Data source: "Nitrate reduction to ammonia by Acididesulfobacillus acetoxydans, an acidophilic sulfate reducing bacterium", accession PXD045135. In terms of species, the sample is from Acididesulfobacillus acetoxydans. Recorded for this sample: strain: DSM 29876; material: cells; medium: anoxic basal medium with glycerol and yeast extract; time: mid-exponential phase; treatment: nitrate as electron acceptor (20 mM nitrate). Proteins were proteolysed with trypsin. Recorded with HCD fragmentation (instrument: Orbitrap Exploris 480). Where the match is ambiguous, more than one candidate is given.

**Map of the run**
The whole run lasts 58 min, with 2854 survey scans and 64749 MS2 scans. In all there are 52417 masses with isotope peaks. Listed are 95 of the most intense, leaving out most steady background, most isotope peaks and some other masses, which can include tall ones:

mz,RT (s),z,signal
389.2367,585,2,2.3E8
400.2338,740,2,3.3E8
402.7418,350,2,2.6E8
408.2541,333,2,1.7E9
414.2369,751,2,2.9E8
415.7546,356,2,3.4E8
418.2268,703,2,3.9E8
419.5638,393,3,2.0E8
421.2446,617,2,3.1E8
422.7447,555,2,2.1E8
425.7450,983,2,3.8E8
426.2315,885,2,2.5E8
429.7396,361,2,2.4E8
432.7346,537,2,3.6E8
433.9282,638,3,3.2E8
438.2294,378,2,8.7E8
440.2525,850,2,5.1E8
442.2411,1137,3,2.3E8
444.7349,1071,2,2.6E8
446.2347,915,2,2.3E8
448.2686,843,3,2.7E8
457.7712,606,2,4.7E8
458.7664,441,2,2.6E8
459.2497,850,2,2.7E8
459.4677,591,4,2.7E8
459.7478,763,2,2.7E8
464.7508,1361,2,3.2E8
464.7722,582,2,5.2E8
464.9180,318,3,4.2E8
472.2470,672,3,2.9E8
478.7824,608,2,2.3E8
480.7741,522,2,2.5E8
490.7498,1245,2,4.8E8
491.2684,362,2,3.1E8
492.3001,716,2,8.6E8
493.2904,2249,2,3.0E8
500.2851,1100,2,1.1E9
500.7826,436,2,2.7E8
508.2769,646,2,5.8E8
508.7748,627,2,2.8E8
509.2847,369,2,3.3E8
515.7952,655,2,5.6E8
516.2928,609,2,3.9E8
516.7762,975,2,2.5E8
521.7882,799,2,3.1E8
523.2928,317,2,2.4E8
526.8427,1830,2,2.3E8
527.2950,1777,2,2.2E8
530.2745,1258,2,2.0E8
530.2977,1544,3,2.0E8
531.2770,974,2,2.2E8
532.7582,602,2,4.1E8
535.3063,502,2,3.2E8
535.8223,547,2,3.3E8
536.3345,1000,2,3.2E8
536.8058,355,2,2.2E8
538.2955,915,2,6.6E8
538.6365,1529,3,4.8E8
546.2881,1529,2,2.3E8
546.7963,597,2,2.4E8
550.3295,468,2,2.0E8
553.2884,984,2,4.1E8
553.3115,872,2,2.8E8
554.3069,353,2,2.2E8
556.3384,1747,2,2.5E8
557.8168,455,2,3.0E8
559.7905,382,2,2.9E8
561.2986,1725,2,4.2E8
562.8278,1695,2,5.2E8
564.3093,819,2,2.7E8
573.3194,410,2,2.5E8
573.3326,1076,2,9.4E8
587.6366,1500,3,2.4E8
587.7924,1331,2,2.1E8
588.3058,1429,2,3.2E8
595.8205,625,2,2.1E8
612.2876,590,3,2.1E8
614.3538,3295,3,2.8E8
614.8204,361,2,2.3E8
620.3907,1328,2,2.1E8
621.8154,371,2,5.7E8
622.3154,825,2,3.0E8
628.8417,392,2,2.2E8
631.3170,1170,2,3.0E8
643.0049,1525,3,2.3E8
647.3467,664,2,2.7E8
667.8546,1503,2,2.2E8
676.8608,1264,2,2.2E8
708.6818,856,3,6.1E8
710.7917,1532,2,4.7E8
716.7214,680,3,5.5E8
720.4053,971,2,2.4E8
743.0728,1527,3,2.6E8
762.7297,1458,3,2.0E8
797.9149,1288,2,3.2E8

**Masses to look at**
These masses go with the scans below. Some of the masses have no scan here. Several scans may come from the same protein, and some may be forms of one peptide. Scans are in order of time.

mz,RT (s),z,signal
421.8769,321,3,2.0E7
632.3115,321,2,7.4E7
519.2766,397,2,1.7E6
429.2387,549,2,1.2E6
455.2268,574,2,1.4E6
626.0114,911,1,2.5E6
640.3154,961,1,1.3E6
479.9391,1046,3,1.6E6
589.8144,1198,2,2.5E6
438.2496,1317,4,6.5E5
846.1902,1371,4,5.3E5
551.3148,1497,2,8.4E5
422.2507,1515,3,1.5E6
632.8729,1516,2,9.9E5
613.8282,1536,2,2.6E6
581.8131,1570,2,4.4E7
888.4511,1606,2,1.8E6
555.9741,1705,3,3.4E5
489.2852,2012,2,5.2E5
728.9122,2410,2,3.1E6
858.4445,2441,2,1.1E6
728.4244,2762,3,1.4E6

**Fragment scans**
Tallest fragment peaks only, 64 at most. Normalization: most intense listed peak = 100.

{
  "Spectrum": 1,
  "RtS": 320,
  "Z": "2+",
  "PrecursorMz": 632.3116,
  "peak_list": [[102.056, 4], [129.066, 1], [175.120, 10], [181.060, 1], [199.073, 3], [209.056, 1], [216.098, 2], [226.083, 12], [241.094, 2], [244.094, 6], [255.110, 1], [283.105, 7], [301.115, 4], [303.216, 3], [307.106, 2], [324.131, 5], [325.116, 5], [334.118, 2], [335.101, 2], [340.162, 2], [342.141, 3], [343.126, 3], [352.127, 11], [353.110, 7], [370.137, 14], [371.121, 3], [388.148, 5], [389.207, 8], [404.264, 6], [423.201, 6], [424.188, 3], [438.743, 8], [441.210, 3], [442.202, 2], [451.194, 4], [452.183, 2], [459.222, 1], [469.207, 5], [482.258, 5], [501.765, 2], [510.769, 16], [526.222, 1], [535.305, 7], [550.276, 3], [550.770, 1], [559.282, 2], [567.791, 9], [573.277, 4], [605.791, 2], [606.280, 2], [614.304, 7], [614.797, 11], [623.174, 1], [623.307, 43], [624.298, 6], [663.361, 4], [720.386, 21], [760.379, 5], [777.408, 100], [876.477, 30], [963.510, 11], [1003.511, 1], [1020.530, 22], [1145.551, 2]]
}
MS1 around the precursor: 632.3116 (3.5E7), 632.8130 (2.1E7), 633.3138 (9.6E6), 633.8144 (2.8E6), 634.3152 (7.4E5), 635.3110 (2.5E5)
Fragment annotation: 175.12 y1, 303.22 y2, 404.26 y3, 535.31 y4, 663.36 y5, 720.39 y6, 777.41 y7, 389.21 y7++, 876.48 y8, 438.74 y8++, 963.51 y9, 482.26 y9++, 1020.53 y10, 510.77 y10++, 567.79 y11++, 244.09 b2, 301.12 b3, 388.15 b4, 760.38 y7-NH3, 1003.51 y10-NH3, 501.77 y10-H2O++, 559.28 y11-NH3++, 226.08 b2-H2O, 283.11 b3-H2O, 370.14 b4-H2O, 371.12 b4-NH3, 469.21 b5-H2O, 526.22 b6-H2O, 102.06 a1, 216.10 a2, 623.31 parent-H2O++
Possible identities:
1) ENGSVGGQMTKR | 99%
Protein: Small, acid-soluble spore proteins, alpha/beta type (DEACI_2463, A0A8S0WPA8)

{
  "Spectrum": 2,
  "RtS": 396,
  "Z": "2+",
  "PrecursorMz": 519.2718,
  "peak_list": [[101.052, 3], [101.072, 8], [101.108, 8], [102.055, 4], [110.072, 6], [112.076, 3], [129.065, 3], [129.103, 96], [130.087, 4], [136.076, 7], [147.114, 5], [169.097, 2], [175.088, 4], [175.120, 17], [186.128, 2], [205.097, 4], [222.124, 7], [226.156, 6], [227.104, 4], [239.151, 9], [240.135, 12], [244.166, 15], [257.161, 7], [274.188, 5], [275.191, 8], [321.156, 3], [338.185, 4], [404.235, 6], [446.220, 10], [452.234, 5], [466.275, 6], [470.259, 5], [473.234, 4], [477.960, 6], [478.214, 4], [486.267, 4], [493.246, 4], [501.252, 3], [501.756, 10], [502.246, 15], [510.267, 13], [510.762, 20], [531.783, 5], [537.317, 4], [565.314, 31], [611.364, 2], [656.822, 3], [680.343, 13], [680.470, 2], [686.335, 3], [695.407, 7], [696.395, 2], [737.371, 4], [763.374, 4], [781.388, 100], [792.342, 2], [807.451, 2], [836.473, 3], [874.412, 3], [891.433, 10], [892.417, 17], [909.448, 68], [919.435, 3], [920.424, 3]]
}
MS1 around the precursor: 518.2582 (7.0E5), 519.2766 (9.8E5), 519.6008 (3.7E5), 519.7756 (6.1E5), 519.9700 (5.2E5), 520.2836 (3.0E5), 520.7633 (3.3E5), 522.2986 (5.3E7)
Fragment annotation: 175.12 y1, 338.19 y2, 452.23 y3, 565.31 y4, 680.34 y5, 781.39 y6, 909.45 y7, 257.16 b2, 473.23 b4, 321.16 y2-NH3, 763.37 y6-H2O, 891.43 y7-H2O, 892.42 y7-NH3, 446.22 y7-H2O++, 239.15 b2-H2O, 240.14 b2-NH3, 101.11 a1, 510.27 parent-H2O++, 510.76 parent-NH3++, 101.07 imm. Q, 136.08 imm. Y
Possible identities:
1) KQTDLNYR | 90%
Protein: N-acetylmuramoyl-L-alanine amidase (DEACI_0509, A0A8S0Y1S1)

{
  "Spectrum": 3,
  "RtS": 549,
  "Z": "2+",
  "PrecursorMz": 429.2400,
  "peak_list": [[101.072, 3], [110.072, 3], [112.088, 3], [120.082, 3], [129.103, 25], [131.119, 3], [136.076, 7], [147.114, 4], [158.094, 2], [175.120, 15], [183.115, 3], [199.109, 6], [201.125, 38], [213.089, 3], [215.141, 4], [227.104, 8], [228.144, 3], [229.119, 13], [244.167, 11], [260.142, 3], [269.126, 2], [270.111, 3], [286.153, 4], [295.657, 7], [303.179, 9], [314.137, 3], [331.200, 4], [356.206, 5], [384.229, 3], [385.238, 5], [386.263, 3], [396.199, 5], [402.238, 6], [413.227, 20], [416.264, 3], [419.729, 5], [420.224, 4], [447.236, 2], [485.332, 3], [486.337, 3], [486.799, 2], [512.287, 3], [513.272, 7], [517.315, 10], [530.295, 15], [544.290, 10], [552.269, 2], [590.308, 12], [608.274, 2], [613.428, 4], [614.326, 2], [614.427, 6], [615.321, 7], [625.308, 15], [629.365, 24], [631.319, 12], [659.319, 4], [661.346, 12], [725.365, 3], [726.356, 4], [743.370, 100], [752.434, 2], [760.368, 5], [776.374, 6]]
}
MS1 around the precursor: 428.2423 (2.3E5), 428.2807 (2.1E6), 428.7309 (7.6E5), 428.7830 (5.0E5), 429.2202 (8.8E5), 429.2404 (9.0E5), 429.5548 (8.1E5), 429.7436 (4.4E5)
Fragment annotation: 147.11 y1, 244.17 y2, 331.20 y3, 402.24 y4, 530.30 y5, 629.37 y6, 229.12 b2, 614.33 b6, 129.10 y1-H2O, 384.23 y4-H2O, 512.29 y5-H2O, 513.27 y5-NH3, 201.13 a2, 101.07 imm. Q
Possible identities:
1) DLVQASPK | 90%
Protein: RNA polymerase sigma factor SigI (sigI, A0A8S0XUT5)

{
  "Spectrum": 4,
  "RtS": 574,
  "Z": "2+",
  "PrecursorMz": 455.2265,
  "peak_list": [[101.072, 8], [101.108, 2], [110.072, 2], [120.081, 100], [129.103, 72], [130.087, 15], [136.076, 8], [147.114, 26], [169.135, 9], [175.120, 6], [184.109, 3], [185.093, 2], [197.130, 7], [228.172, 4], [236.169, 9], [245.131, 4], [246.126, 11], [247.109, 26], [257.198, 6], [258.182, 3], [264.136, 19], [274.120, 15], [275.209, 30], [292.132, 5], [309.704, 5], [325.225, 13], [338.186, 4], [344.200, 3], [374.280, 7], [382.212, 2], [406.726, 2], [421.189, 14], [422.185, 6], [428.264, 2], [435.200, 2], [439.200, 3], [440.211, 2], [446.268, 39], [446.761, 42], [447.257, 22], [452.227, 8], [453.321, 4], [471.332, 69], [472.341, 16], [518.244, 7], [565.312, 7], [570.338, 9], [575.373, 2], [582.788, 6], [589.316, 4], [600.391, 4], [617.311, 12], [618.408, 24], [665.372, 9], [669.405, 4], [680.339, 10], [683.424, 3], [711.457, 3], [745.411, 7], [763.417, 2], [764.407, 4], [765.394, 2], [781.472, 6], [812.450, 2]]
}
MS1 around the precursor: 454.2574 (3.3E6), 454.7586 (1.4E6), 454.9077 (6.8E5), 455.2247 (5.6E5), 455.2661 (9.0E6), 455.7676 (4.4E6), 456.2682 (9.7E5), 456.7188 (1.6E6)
Relative to scan 2, this peptide measures about 128.09 Da lighter. Recurring here: that scan's y1, y2, y3, y4 and y5.
Fragment annotation: 175.12 y1, 338.19 y2, 452.23 y3, 565.31 y4, 680.34 y5, 435.20 y3-NH3, 440.21 b4-H2O, 101.07 a1, 136.08 imm. Y
Possible identities:
1) QTDLNYR | 85%
2) something else | 15%
Protein: N-acetylmuramoyl-L-alanine amidase (DEACI_0509, A0A8S0Y1S1)
Likely also present: QYFPVKK (2+), giving 147.11 y1, 275.21 y2, 292.13 b2, 374.28 y3, 439.20 b3, 471.33 y4, 763.42 b6

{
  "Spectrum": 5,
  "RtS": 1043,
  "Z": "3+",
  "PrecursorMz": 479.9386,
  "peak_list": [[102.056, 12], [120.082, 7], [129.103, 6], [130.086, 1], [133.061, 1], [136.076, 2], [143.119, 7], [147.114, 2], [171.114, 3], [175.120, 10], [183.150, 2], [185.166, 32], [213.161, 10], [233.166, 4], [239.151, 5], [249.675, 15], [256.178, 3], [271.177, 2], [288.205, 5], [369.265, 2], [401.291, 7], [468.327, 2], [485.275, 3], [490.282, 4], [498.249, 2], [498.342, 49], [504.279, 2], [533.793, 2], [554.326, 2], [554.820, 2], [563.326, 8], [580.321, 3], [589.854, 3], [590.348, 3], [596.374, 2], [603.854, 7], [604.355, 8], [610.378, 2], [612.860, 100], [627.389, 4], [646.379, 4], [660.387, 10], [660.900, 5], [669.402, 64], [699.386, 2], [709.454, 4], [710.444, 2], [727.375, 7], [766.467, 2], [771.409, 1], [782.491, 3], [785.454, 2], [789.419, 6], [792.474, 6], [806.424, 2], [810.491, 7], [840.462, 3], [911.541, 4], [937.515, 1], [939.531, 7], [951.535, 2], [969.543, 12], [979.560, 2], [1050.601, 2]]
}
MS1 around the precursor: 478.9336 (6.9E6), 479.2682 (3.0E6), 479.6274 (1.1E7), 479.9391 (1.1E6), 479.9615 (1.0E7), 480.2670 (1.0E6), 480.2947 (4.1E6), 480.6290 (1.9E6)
Fragment annotation: none
Possible identities: unknown
Seems to contain ions of: VLVRPSGTEPLIR (3+), giving 175.12 y1, 213.16 b2, 288.21 y2, 468.33 b4, 498.34 y4, 785.45 y7, 939.53 b9, 969.54 y9

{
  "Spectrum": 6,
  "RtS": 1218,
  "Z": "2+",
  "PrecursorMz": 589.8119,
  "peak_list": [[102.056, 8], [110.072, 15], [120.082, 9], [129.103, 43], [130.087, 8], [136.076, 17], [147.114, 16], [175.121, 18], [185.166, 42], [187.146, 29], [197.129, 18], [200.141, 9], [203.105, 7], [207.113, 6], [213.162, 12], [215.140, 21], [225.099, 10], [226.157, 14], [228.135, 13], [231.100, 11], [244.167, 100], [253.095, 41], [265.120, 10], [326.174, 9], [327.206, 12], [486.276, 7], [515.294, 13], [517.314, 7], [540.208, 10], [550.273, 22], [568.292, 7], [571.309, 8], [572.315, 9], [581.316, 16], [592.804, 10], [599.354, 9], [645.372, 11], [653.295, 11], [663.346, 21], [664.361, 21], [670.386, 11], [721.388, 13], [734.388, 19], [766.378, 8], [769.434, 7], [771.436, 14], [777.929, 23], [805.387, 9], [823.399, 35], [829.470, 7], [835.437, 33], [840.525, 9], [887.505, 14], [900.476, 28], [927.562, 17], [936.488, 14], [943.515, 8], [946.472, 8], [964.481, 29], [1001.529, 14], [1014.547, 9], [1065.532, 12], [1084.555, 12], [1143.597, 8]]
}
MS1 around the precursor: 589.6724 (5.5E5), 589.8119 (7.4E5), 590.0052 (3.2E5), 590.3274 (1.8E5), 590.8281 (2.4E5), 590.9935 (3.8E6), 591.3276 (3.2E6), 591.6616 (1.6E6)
Fragment annotation: 175.12 y1, 550.27 y4, 663.35 y5, 734.39 y6, 835.44 y7, 964.48 y8, 1065.53 y9, 215.14 b2, 599.35 y5-CH4SO, 771.44 y7-CH4SO, 900.48 y8-CH4SO, 946.47 y8-H2O, 1001.53 y9-CH4SO, 197.13 b2-H2O, 326.17 b3-H2O, 187.15 a2, 102.06 imm. E
Possible identities:
1) ITETAIDM[+15.9949]LR | 99%
Protein: Ketoisovalerate oxidoreductase subunit VorB (DEACI_0621, A0A8S0Y1U5)
Likely also present: DHSAELLGIPK (2+), giving 147.11 y1, 244.17 y2, 253.10 b2, 540.21 b5, 653.30 b6, 766.38 b7, 823.40 b8, 840.53 y8, 936.49 b9

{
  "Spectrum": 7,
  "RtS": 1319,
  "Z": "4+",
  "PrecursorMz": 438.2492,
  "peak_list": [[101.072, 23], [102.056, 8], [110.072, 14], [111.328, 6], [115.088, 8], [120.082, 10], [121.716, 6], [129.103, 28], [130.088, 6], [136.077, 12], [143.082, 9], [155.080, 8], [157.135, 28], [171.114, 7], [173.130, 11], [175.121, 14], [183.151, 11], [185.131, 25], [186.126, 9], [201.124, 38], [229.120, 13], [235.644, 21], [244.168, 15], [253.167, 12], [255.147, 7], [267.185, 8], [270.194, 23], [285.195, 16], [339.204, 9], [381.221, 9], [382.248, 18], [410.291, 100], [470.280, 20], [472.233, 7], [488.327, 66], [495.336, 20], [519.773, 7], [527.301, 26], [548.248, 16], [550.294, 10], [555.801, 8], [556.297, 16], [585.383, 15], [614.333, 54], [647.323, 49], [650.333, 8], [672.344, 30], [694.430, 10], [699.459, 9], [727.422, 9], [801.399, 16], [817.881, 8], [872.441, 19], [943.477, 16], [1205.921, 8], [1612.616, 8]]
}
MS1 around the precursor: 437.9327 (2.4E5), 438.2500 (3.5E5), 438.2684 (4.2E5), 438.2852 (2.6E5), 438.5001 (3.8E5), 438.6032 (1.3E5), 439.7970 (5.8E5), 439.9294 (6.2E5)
Fragment annotation: 244.17 y2, 381.22 y3, 672.34 y6, 801.40 y7, 872.44 y8, 943.48 y9, 472.23 y9++, 186.13 b2, 285.20 b3, 382.25 b4, 495.34 b5, 694.43 b7, 129.10 y1-H2O, 130.09 y1-NH3, 519.77 y10-H2O++, 267.19 b3-H2O, 339.20 b7-NH3++, 101.07 imm. Q, 102.06 imm. E, 110.07 imm. H, 120.08 imm. F
Possible identities:
1) GKVPIQALAAESGFHPK | 99%
Protein: RNA polymerase sigma factor SigI (sigI, A0A8S0XUT5)
Likely also present: KVFLPLSGPTPR (3+), giving 175.12 y1, 470.28 y4, 488.33 b4, 527.30 y5, 585.38 b5, 614.33 y6

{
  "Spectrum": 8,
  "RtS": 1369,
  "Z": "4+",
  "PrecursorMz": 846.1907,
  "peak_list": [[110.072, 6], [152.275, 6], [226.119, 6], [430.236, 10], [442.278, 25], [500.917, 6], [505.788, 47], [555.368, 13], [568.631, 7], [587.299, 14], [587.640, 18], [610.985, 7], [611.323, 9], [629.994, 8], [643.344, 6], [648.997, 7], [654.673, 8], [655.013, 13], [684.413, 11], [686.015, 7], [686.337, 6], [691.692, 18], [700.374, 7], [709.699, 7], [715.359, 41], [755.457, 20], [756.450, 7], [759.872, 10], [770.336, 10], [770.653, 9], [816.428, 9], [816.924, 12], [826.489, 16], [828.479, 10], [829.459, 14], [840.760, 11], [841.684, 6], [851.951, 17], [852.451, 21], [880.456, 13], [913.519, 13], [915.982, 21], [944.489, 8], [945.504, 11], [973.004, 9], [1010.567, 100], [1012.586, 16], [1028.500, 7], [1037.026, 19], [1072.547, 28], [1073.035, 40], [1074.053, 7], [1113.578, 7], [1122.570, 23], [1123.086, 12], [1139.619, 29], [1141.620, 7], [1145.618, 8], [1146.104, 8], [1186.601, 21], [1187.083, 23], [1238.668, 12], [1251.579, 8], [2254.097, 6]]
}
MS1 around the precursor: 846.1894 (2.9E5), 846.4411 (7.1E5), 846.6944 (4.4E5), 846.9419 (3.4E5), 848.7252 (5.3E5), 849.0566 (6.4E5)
Fragment annotation: 442.28 y4, 555.37 y5, 684.41 y6, 755.46 y7, 826.49 y8, 913.52 y9, 1010.57 y10, 505.79 y10++, 1139.62 y11, 1238.67 y12, 226.12 b2, 759.87 b15++, 816.43 b16++, 851.95 b17++, 880.46 b18++, 587.30 b18+++, 915.98 b19++, 610.99 b19+++, 944.49 b20++, 629.99 b20+++, 973.00 b21++, 649.00 b21+++, 1037.03 b22++, 691.69 b22+++, 1072.55 b23++, 715.36 b23+++, 1186.60 b25++, 1122.57 y11-NH3, 611.32 y12-NH3++, 1028.50 b22-NH3++, 1113.58 b24-NH3++, 841.68 parent-H2O++++, 110.07 imm. H, 816.92 b16++ isotope, 852.45 b17++ isotope
Possible identities:
1) PQSFEKPAHGSGPPTLAGAGGQAVEPSAAELPVAR | 90%
Protein: Glutathione transport system permease protein GsiD (DEACI_1384, A0A8S0XBC4)

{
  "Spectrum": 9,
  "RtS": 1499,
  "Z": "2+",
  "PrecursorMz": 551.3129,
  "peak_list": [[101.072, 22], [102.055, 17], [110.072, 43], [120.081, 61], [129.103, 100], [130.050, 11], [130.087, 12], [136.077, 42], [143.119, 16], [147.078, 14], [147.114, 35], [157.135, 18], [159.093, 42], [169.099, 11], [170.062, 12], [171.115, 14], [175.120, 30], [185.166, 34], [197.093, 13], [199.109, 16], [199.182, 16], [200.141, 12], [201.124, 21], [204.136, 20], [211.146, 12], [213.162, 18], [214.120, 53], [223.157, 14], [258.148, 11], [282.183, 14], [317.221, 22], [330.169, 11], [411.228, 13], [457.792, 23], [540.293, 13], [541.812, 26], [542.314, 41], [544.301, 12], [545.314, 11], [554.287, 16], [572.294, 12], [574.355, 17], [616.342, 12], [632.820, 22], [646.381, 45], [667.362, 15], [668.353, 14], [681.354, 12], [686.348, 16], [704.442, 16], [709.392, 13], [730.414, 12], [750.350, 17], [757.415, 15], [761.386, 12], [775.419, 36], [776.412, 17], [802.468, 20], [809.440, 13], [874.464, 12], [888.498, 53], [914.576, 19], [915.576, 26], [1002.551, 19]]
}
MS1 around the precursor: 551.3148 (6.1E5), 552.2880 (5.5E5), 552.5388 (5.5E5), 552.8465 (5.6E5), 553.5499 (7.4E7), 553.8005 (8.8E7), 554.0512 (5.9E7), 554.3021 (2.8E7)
Fragment annotation: 147.11 y1, 204.14 y2, 317.22 y3, 646.38 y6, 775.42 y7, 1002.55 y9, 214.12 b2, 129.10 y1-H2O, 130.09 y1-NH3, 757.42 y7-H2O, 197.09 b2-NH3, 542.31 parent-H2O++, 330.17 TDL internal, 102.06 imm. E
Possible identities:
1) VNLETDLIGK | 99%
Protein: Riboflavin synthase (DEACI_2502, A0A8S0VXE9)

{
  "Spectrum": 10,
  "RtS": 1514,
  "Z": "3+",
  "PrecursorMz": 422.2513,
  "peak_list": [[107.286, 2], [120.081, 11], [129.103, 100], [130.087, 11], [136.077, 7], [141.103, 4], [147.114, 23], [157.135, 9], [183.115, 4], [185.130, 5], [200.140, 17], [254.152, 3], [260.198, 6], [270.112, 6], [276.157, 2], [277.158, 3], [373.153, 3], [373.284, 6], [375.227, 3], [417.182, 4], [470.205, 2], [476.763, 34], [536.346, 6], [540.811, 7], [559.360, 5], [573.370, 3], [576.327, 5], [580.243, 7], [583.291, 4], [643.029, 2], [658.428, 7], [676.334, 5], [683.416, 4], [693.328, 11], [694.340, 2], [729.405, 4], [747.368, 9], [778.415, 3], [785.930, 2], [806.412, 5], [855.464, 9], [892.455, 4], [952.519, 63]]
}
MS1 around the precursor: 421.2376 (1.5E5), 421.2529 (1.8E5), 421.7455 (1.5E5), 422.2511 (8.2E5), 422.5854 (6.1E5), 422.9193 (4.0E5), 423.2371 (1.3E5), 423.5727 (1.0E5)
Fragment annotation: 147.11 y1, 260.20 y2, 373.28 y3, 536.35 y4, 683.42 y5, 855.46 y7, 952.52 y8, 476.76 y8++, 540.81 y9++, 576.33 y10++, 185.13 b2, 892.46 b8, 129.10 y1-H2O, 130.09 y1-NH3, 157.14 a2, 200.14 AK internal, 277.16 YL internal, 417.18 PGDF internal, 580.24 PGDFY internal, 693.33 PGDFYL internal, 120.08 imm. F, 136.08 imm. Y
Possible identities:
1) IAKPGDFYLLK | 99%
Protein: N-acetylmuramoyl-L-alanine amidase (DEACI_0509, A0A8S0Y1S1)

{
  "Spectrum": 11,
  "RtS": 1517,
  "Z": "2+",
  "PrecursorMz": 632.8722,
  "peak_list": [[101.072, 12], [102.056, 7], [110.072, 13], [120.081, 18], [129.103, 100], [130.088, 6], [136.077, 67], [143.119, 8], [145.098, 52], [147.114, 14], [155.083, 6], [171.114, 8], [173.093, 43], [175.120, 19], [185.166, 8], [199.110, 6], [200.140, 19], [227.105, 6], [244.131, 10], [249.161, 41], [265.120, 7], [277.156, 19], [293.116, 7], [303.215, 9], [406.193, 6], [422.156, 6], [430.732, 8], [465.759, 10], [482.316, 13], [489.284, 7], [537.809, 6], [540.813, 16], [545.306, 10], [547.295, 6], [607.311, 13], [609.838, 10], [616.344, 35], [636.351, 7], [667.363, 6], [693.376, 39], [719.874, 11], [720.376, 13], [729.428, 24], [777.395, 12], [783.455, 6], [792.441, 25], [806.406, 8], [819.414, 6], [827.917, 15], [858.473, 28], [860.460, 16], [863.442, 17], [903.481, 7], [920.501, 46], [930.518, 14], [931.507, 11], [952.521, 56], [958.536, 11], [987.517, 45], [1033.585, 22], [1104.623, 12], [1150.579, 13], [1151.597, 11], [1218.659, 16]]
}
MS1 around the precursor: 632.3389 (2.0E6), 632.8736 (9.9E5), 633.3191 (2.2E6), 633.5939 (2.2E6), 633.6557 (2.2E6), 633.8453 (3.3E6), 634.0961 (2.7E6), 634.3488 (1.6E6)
Same neutral mass as scan 10, at another charge and at about the same time. Shared peaks include that scan's y1, y8 and y9++.
Fragment annotation: 147.11 y1, 952.52 y8, 540.81 y9++, 129.10 y1-H2O, 130.09 y1-NH3, 987.52 b9-H2O, 120.08 imm. F, 136.08 imm. Y
Possible identities:
1) IAKPGDFYLLK | 90%
Protein: N-acetylmuramoyl-L-alanine amidase (DEACI_0509, A0A8S0Y1S1)
Likely also present: TAATDGYNAIQVGFGEKR (3+), giving 173.09 b2, 175.12 y1, 244.13 b3, 303.22 y2, 636.35 y5, 792.44 y7, 1033.59 y9, 1104.62 y10, 1218.66 y11

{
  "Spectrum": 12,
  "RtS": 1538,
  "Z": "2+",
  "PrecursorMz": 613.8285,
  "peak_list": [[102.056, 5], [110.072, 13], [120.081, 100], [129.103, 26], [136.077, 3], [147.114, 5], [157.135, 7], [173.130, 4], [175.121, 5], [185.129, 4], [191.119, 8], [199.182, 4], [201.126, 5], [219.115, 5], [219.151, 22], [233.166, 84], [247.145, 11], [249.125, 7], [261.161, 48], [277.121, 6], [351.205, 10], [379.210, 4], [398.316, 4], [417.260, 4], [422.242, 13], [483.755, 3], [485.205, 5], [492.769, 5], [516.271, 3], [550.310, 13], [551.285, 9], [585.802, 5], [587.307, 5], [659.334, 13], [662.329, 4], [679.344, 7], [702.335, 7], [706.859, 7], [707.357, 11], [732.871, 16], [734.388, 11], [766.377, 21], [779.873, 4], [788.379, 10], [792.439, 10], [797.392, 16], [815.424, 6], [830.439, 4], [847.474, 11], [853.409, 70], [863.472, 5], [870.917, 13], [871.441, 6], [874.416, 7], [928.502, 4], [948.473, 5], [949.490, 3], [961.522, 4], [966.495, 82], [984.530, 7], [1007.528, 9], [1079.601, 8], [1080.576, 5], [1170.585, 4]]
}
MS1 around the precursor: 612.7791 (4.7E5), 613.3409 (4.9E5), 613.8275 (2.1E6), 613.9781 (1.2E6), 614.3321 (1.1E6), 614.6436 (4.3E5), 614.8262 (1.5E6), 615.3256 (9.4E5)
Fragment annotation: 147.11 y1, 351.21 y3, 422.24 y4, 551.29 y5, 679.34 y6, 766.38 y7, 853.41 y8, 966.50 y9, 483.76 y9++, 261.16 b2, 129.10 y1-H2O, 233.17 a2, 173.13 LS-CO internal, 201.13 LS internal, 102.06 imm. E, 120.08 imm. F
Possible identities:
1) FLLSSQEAGFK | 99%
Protein: Riboflavin synthase (DEACI_2502, A0A8S0VXE9)
Likely also present: VFEFFGEHLSTEKRN (3+), giving 247.15 b2, 417.26 y3, 734.39 y6, 984.53 y8, 1170.59 y10

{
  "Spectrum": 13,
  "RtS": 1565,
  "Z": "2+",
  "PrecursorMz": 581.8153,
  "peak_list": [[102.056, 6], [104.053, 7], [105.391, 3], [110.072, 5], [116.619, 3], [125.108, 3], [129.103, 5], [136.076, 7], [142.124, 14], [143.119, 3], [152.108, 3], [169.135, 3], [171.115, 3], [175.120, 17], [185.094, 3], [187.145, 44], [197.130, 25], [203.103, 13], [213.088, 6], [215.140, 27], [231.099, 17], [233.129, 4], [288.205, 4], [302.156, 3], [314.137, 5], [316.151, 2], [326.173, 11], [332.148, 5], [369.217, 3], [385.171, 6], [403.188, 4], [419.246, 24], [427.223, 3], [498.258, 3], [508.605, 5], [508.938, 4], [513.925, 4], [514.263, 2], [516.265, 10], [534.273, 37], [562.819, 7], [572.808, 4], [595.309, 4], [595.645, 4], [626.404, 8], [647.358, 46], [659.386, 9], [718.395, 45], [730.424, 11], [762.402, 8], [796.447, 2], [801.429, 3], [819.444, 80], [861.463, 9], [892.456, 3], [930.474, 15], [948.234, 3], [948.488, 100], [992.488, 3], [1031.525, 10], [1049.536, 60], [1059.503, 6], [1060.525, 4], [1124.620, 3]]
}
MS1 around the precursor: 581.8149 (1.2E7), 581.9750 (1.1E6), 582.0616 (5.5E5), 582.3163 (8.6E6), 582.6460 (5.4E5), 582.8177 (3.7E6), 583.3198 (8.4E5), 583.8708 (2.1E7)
Against scan 6, the neutral mass is about 15.99 Da lighter. The peaks in common include that scan's b2 and y1. Moved by the same mass: that scan's y4 to 534.27, y5 to 647.36, y6 to 718.40, y7 to 819.44, y8 to 948.49.
Fragment annotation: 175.12 y1, 288.21 y2, 419.25 y3, 534.27 y4, 647.36 y5, 718.40 y6, 819.44 y7, 948.49 y8, 1049.54 y9, 215.14 b2, 516.27 b5, 801.43 y7-H2O, 930.47 y8-H2O, 1031.53 y9-H2O, 197.13 b2-H2O, 326.17 b3-H2O, 427.22 b4-H2O, 498.26 b5-H2O, 187.15 a2, 572.81 parent-H2O++, 203.10 TE-CO internal, 213.09 TE-H2O internal, 231.10 TE internal, 314.14 TET-H2O internal, 332.15 TET internal, 403.19 TETA internal, 102.06 imm. E, 104.05 imm. M
Possible identities:
1) ITETAIDMLR | 99%
Protein: Ketoisovalerate oxidoreductase subunit VorB (DEACI_0621, A0A8S0Y1U5)
Likely also present: GIMMAGGGSLLR (2+), giving 171.12 b2, 302.16 b3, 659.39 y7, 730.42 y8, 861.46 y9

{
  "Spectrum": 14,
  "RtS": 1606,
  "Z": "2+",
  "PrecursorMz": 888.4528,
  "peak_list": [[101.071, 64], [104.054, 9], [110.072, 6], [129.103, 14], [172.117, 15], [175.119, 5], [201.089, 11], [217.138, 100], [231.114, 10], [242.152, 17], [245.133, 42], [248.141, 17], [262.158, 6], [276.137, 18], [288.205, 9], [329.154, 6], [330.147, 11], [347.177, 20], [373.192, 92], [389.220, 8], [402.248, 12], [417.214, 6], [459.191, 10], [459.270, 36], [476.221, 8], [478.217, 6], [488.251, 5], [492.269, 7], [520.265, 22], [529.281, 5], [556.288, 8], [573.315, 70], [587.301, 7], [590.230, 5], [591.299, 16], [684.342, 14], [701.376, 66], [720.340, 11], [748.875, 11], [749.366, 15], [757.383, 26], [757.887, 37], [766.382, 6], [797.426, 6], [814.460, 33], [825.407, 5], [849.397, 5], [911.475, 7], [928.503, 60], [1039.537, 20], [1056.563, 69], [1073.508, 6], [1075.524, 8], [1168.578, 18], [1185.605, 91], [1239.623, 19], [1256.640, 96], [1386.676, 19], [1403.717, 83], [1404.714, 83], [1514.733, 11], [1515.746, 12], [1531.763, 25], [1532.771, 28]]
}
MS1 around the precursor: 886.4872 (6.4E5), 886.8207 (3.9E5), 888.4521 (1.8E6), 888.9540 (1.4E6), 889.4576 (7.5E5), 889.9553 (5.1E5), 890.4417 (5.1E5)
Fragment annotation: 288.21 y2, 402.25 y3, 459.27 y4, 573.32 y5, 701.38 y6, 814.46 y7, 928.50 y8, 1056.56 y9, 1185.61 y10, 1256.64 y11, 1403.72 y12, 1531.76 y13, 766.38 y13++, 245.13 b2, 373.19 b3, 520.27 b4, 591.30 b5, 720.34 b6, 1075.52 b9, 556.29 y5-NH3, 684.34 y6-NH3, 797.43 y7-NH3, 911.48 y8-NH3, 1039.54 y9-NH3, 1168.58 y10-NH3, 1239.62 y11-NH3, 1386.68 y12-NH3, 1514.73 y13-NH3, 757.38 y13-H2O++, 217.14 a2, 492.27 a4, 201.09 AE internal, 242.15 IQ internal, 248.14 QF-CO internal, 276.14 QF internal, 389.22 IQF internal, 476.22 QFAE internal, 101.07 imm. Q, 104.05 imm. M, 757.89 y13-H2O++ isotope, 1404.71 y12 isotope, 1515.75 y13-NH3 isotope, 1532.77 y13 isotope
Possible identities:
1) MIQFAEQNLQNGNRL | 99%
Protein: Small, acid-soluble spore proteins, alpha/beta type (DEACI_2463, A0A8S0WPA8)

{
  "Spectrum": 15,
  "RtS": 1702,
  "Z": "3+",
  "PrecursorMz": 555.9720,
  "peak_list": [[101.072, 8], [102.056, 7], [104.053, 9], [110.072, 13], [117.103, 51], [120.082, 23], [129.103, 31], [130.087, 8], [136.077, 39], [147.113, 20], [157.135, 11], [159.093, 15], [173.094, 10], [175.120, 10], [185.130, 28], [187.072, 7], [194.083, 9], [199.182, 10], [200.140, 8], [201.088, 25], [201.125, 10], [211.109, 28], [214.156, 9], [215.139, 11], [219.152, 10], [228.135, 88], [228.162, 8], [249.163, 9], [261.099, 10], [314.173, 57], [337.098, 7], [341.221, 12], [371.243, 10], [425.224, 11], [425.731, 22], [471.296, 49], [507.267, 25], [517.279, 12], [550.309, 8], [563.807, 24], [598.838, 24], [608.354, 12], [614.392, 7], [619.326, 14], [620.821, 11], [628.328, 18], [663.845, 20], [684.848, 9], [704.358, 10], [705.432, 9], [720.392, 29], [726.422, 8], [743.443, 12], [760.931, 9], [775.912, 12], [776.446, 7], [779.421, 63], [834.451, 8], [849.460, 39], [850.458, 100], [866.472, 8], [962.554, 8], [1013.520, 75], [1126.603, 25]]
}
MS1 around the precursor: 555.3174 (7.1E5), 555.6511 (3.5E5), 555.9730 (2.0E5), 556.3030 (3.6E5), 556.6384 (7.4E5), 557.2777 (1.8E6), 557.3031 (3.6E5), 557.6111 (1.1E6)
Fragment annotation: none
Possible identities: none found

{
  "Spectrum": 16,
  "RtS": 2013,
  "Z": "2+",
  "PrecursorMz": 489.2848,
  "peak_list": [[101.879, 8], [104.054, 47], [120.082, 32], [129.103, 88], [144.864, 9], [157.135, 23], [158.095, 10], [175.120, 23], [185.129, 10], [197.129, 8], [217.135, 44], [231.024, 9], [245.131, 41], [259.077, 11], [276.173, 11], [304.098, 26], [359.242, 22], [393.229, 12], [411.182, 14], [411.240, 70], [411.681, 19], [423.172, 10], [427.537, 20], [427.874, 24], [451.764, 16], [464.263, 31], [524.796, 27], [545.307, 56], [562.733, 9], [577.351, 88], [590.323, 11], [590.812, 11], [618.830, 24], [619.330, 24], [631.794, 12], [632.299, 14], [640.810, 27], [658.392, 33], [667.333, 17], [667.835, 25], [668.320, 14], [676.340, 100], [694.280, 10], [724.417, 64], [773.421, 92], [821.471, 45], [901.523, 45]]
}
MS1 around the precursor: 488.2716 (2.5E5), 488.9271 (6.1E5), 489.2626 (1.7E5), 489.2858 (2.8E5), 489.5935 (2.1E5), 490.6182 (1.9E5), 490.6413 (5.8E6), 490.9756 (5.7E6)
Fragment annotation: 175.12 y1, 393.23 y3, 464.26 y4, 577.35 y5, 724.42 y6, 821.47 y7, 411.24 y7++, 158.10 y1-NH3, 129.10 a2, 120.08 imm. F
Possible identities:
1) GVPFLAFAR | 99%
Protein: RNA polymerase sigma factor SigI (sigI, A0A8S0XUT5)

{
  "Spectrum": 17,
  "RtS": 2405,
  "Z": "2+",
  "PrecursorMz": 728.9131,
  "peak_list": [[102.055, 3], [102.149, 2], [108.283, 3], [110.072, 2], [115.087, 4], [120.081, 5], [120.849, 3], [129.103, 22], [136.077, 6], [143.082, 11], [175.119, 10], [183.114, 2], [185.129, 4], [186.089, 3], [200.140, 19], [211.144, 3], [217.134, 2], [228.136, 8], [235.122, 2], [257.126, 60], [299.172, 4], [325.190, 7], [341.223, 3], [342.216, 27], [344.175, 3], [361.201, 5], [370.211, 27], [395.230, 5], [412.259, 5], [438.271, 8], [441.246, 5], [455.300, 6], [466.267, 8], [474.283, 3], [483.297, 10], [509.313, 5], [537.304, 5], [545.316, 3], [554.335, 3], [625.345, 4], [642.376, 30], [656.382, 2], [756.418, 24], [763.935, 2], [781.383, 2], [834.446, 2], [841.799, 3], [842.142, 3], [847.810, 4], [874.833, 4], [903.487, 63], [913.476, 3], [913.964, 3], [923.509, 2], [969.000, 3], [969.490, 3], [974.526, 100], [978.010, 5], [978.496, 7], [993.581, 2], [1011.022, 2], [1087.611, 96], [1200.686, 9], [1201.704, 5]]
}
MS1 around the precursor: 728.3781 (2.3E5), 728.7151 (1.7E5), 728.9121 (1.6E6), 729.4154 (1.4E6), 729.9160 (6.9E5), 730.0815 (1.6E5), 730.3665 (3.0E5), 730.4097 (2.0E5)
Fragment annotation: 175.12 y1, 361.20 y2, 474.28 y3, 545.32 y4, 642.38 y5, 756.42 y6, 903.49 y7, 974.53 y8, 1087.61 y9, 1200.69 y10, 143.08 b2, 257.13 b3, 370.21 b4, 483.30 b5, 554.34 b6, 344.18 y2-NH3, 625.35 y5-NH3, 466.27 b5-NH3, 537.30 b6-NH3, 115.09 a2, 342.22 a4, 455.30 a5, 185.13 LA internal, 186.09 AN internal, 200.14 NI-CO internal, 228.14 NI internal, 299.17 ANI internal, 412.26 ANIL internal, 120.08 imm. F
Possible identities:
1) AANILAFNPALWR | 99%
Protein: RNA polymerase sigma factor SigI (sigI, A0A8S0XUT5)

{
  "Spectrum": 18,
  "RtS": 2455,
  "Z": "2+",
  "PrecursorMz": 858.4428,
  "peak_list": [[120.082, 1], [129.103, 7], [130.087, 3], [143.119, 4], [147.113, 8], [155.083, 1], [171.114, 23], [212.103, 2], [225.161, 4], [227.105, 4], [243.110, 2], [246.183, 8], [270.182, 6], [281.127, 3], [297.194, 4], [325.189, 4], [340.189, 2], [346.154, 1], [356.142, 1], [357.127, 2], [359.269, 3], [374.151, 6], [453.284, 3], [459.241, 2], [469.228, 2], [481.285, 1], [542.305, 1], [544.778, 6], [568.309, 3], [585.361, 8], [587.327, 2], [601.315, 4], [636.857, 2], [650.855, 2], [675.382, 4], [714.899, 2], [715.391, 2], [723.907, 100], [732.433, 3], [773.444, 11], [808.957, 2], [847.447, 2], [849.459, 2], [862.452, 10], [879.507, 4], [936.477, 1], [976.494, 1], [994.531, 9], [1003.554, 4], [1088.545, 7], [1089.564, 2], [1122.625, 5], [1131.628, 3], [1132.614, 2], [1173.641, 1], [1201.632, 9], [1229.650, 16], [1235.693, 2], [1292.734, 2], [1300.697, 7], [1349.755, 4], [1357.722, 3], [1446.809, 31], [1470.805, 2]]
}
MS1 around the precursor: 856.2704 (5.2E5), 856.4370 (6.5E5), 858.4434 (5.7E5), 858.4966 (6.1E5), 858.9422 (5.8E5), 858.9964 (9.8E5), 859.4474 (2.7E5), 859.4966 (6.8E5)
Fragment annotation: 147.11 y1, 1003.55 y9, 1229.65 y11, 243.11 b3, 374.15 b4, 129.10 y1-H2O, 130.09 y1-NH3, 356.14 b4-H2O, 357.13 b4-NH3, 469.23 b5-H2O, 346.15 a4, 120.08 imm. F
Possible identities:
1) QGGMIPEPEEIVAAFK | 90%
Protein: Ketoisovalerate oxidoreductase subunit VorB (DEACI_0621, A0A8S0Y1U5)

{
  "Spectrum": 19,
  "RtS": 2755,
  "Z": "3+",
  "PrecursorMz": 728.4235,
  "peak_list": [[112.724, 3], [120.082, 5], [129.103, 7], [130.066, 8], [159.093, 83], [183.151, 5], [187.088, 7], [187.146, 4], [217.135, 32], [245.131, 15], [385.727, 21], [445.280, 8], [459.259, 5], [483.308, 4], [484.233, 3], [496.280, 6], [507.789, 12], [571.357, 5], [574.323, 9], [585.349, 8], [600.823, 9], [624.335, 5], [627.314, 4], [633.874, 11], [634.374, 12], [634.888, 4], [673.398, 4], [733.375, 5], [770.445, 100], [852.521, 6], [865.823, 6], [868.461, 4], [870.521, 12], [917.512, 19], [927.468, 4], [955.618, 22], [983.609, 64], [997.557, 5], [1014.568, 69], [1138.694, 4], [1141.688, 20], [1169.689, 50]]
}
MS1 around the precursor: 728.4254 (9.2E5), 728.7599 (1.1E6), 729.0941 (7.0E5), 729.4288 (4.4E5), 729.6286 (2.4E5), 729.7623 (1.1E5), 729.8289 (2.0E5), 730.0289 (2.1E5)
Fragment annotation: 445.28 y4, 574.32 y5, 673.40 y6, 770.45 y7, 385.73 y7++, 917.51 y8, 459.26 y8++, 1014.57 y9, 507.79 y9++, 600.82 y10++, 870.52 b8, 983.61 b9, 1169.69 b10, 585.35 b10++, 633.87 b11++, 852.52 b8-H2O, 483.31 b9-H2O++, 129.10 a2, 955.62 a9, 1141.69 a10, 217.14 PF-CO internal, 245.13 PF internal, 496.28 PVEGL internal, 624.34 PVEGLQ internal, 627.31 PFPVEG internal, 120.08 imm. F, 159.09 imm. W, 634.37 b11++ isotope
Possible identities:
1) VGLFRPISLWPFPVEGLQK | 90%
Protein: Ketoisovalerate oxidoreductase subunit VorB (DEACI_0621, A0A8S0Y1U5)

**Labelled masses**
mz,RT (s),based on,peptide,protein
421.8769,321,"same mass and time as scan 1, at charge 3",ENGSVGGQMTKR,"Small, acid-soluble spore proteins, alpha/beta type (A0A8S0WPA8)"
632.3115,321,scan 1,ENGSVGGQMTKR,"Small, acid-soluble spore proteins, alpha/beta type (A0A8S0WPA8)"
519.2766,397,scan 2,KQTDLNYR,N-acetylmuramoyl-L-alanine amidase (A0A8S0Y1S1)
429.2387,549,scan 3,DLVQASPK,sigI
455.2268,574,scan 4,QTDLNYR,N-acetylmuramoyl-L-alanine amidase (A0A8S0Y1S1)
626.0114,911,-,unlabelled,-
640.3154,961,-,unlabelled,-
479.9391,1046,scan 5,unlabelled,-
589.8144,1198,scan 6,ITETAIDM[+15.9949]LR,Ketoisovalerate oxidoreductase subunit VorB (A0A8S0Y1U5)
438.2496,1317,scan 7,GKVPIQALAAESGFHPK,sigI
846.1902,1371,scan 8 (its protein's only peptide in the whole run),PQSFEKPAHGSGPPTLAGAGGQAVEPSAAELPVAR,Glutathione transport system permease protein GsiD (A0A8S0XBC4) (rests on one peptide)
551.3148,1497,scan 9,VNLETDLIGK,Riboflavin synthase (A0A8S0VXE9)
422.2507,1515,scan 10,IAKPGDFYLLK,N-acetylmuramoyl-L-alanine amidase (A0A8S0Y1S1)
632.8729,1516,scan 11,IAKPGDFYLLK,N-acetylmuramoyl-L-alanine amidase (A0A8S0Y1S1)
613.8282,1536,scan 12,FLLSSQEAGFK,Riboflavin synthase (A0A8S0VXE9)
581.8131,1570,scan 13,ITETAIDMLR,Ketoisovalerate oxidoreductase subunit VorB (A0A8S0Y1U5)
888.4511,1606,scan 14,MIQFAEQNLQNGNRL,"Small, acid-soluble spore proteins, alpha/beta type (A0A8S0WPA8)"
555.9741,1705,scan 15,unlabelled,-
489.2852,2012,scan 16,GVPFLAFAR,sigI
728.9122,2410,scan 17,AANILAFNPALWR,sigI
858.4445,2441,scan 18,QGGMIPEPEEIVAAFK,Ketoisovalerate oxidoreductase subunit VorB (A0A8S0Y1U5)
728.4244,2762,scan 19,VGLFRPISLWPFPVEGLQK,Ketoisovalerate oxidoreductase subunit VorB (A0A8S0Y1U5)

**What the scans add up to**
- Scans 1 and 14: 2 peptides of Small, acid-soluble spore proteins, alpha/beta type (DEACI_2463, A0A8S0WPA8). These scans cover residues 42-68 of its 68 residues.
- Scans 2, 4, 10 and 11: 3 peptides of N-acetylmuramoyl-L-alanine amidase (DEACI_0509, A0A8S0Y1S1). These scans cover residues 114-121 and 181-191 of its 238 residues.
- Scans 3, 7, 16 and 17: 4 peptides of RNA polymerase sigma factor SigI (sigI, A0A8S0XUT5). These scans cover residues 71-79, 148-155, 166-178 and 184-200 of its 238 residues.
- Scans 6, 13, 18 and 19: 3 peptides of Ketoisovalerate oxidoreductase subunit VorB (DEACI_0621, A0A8S0Y1U5). These scans cover residues 259-268, 274-292 and 330-345 of its 355 residues.
- Scans 9 and 12: 2 peptides of Riboflavin synthase (DEACI_2502, A0A8S0VXE9). These scans cover residues 178-187 and 192-202 of its 240 residues.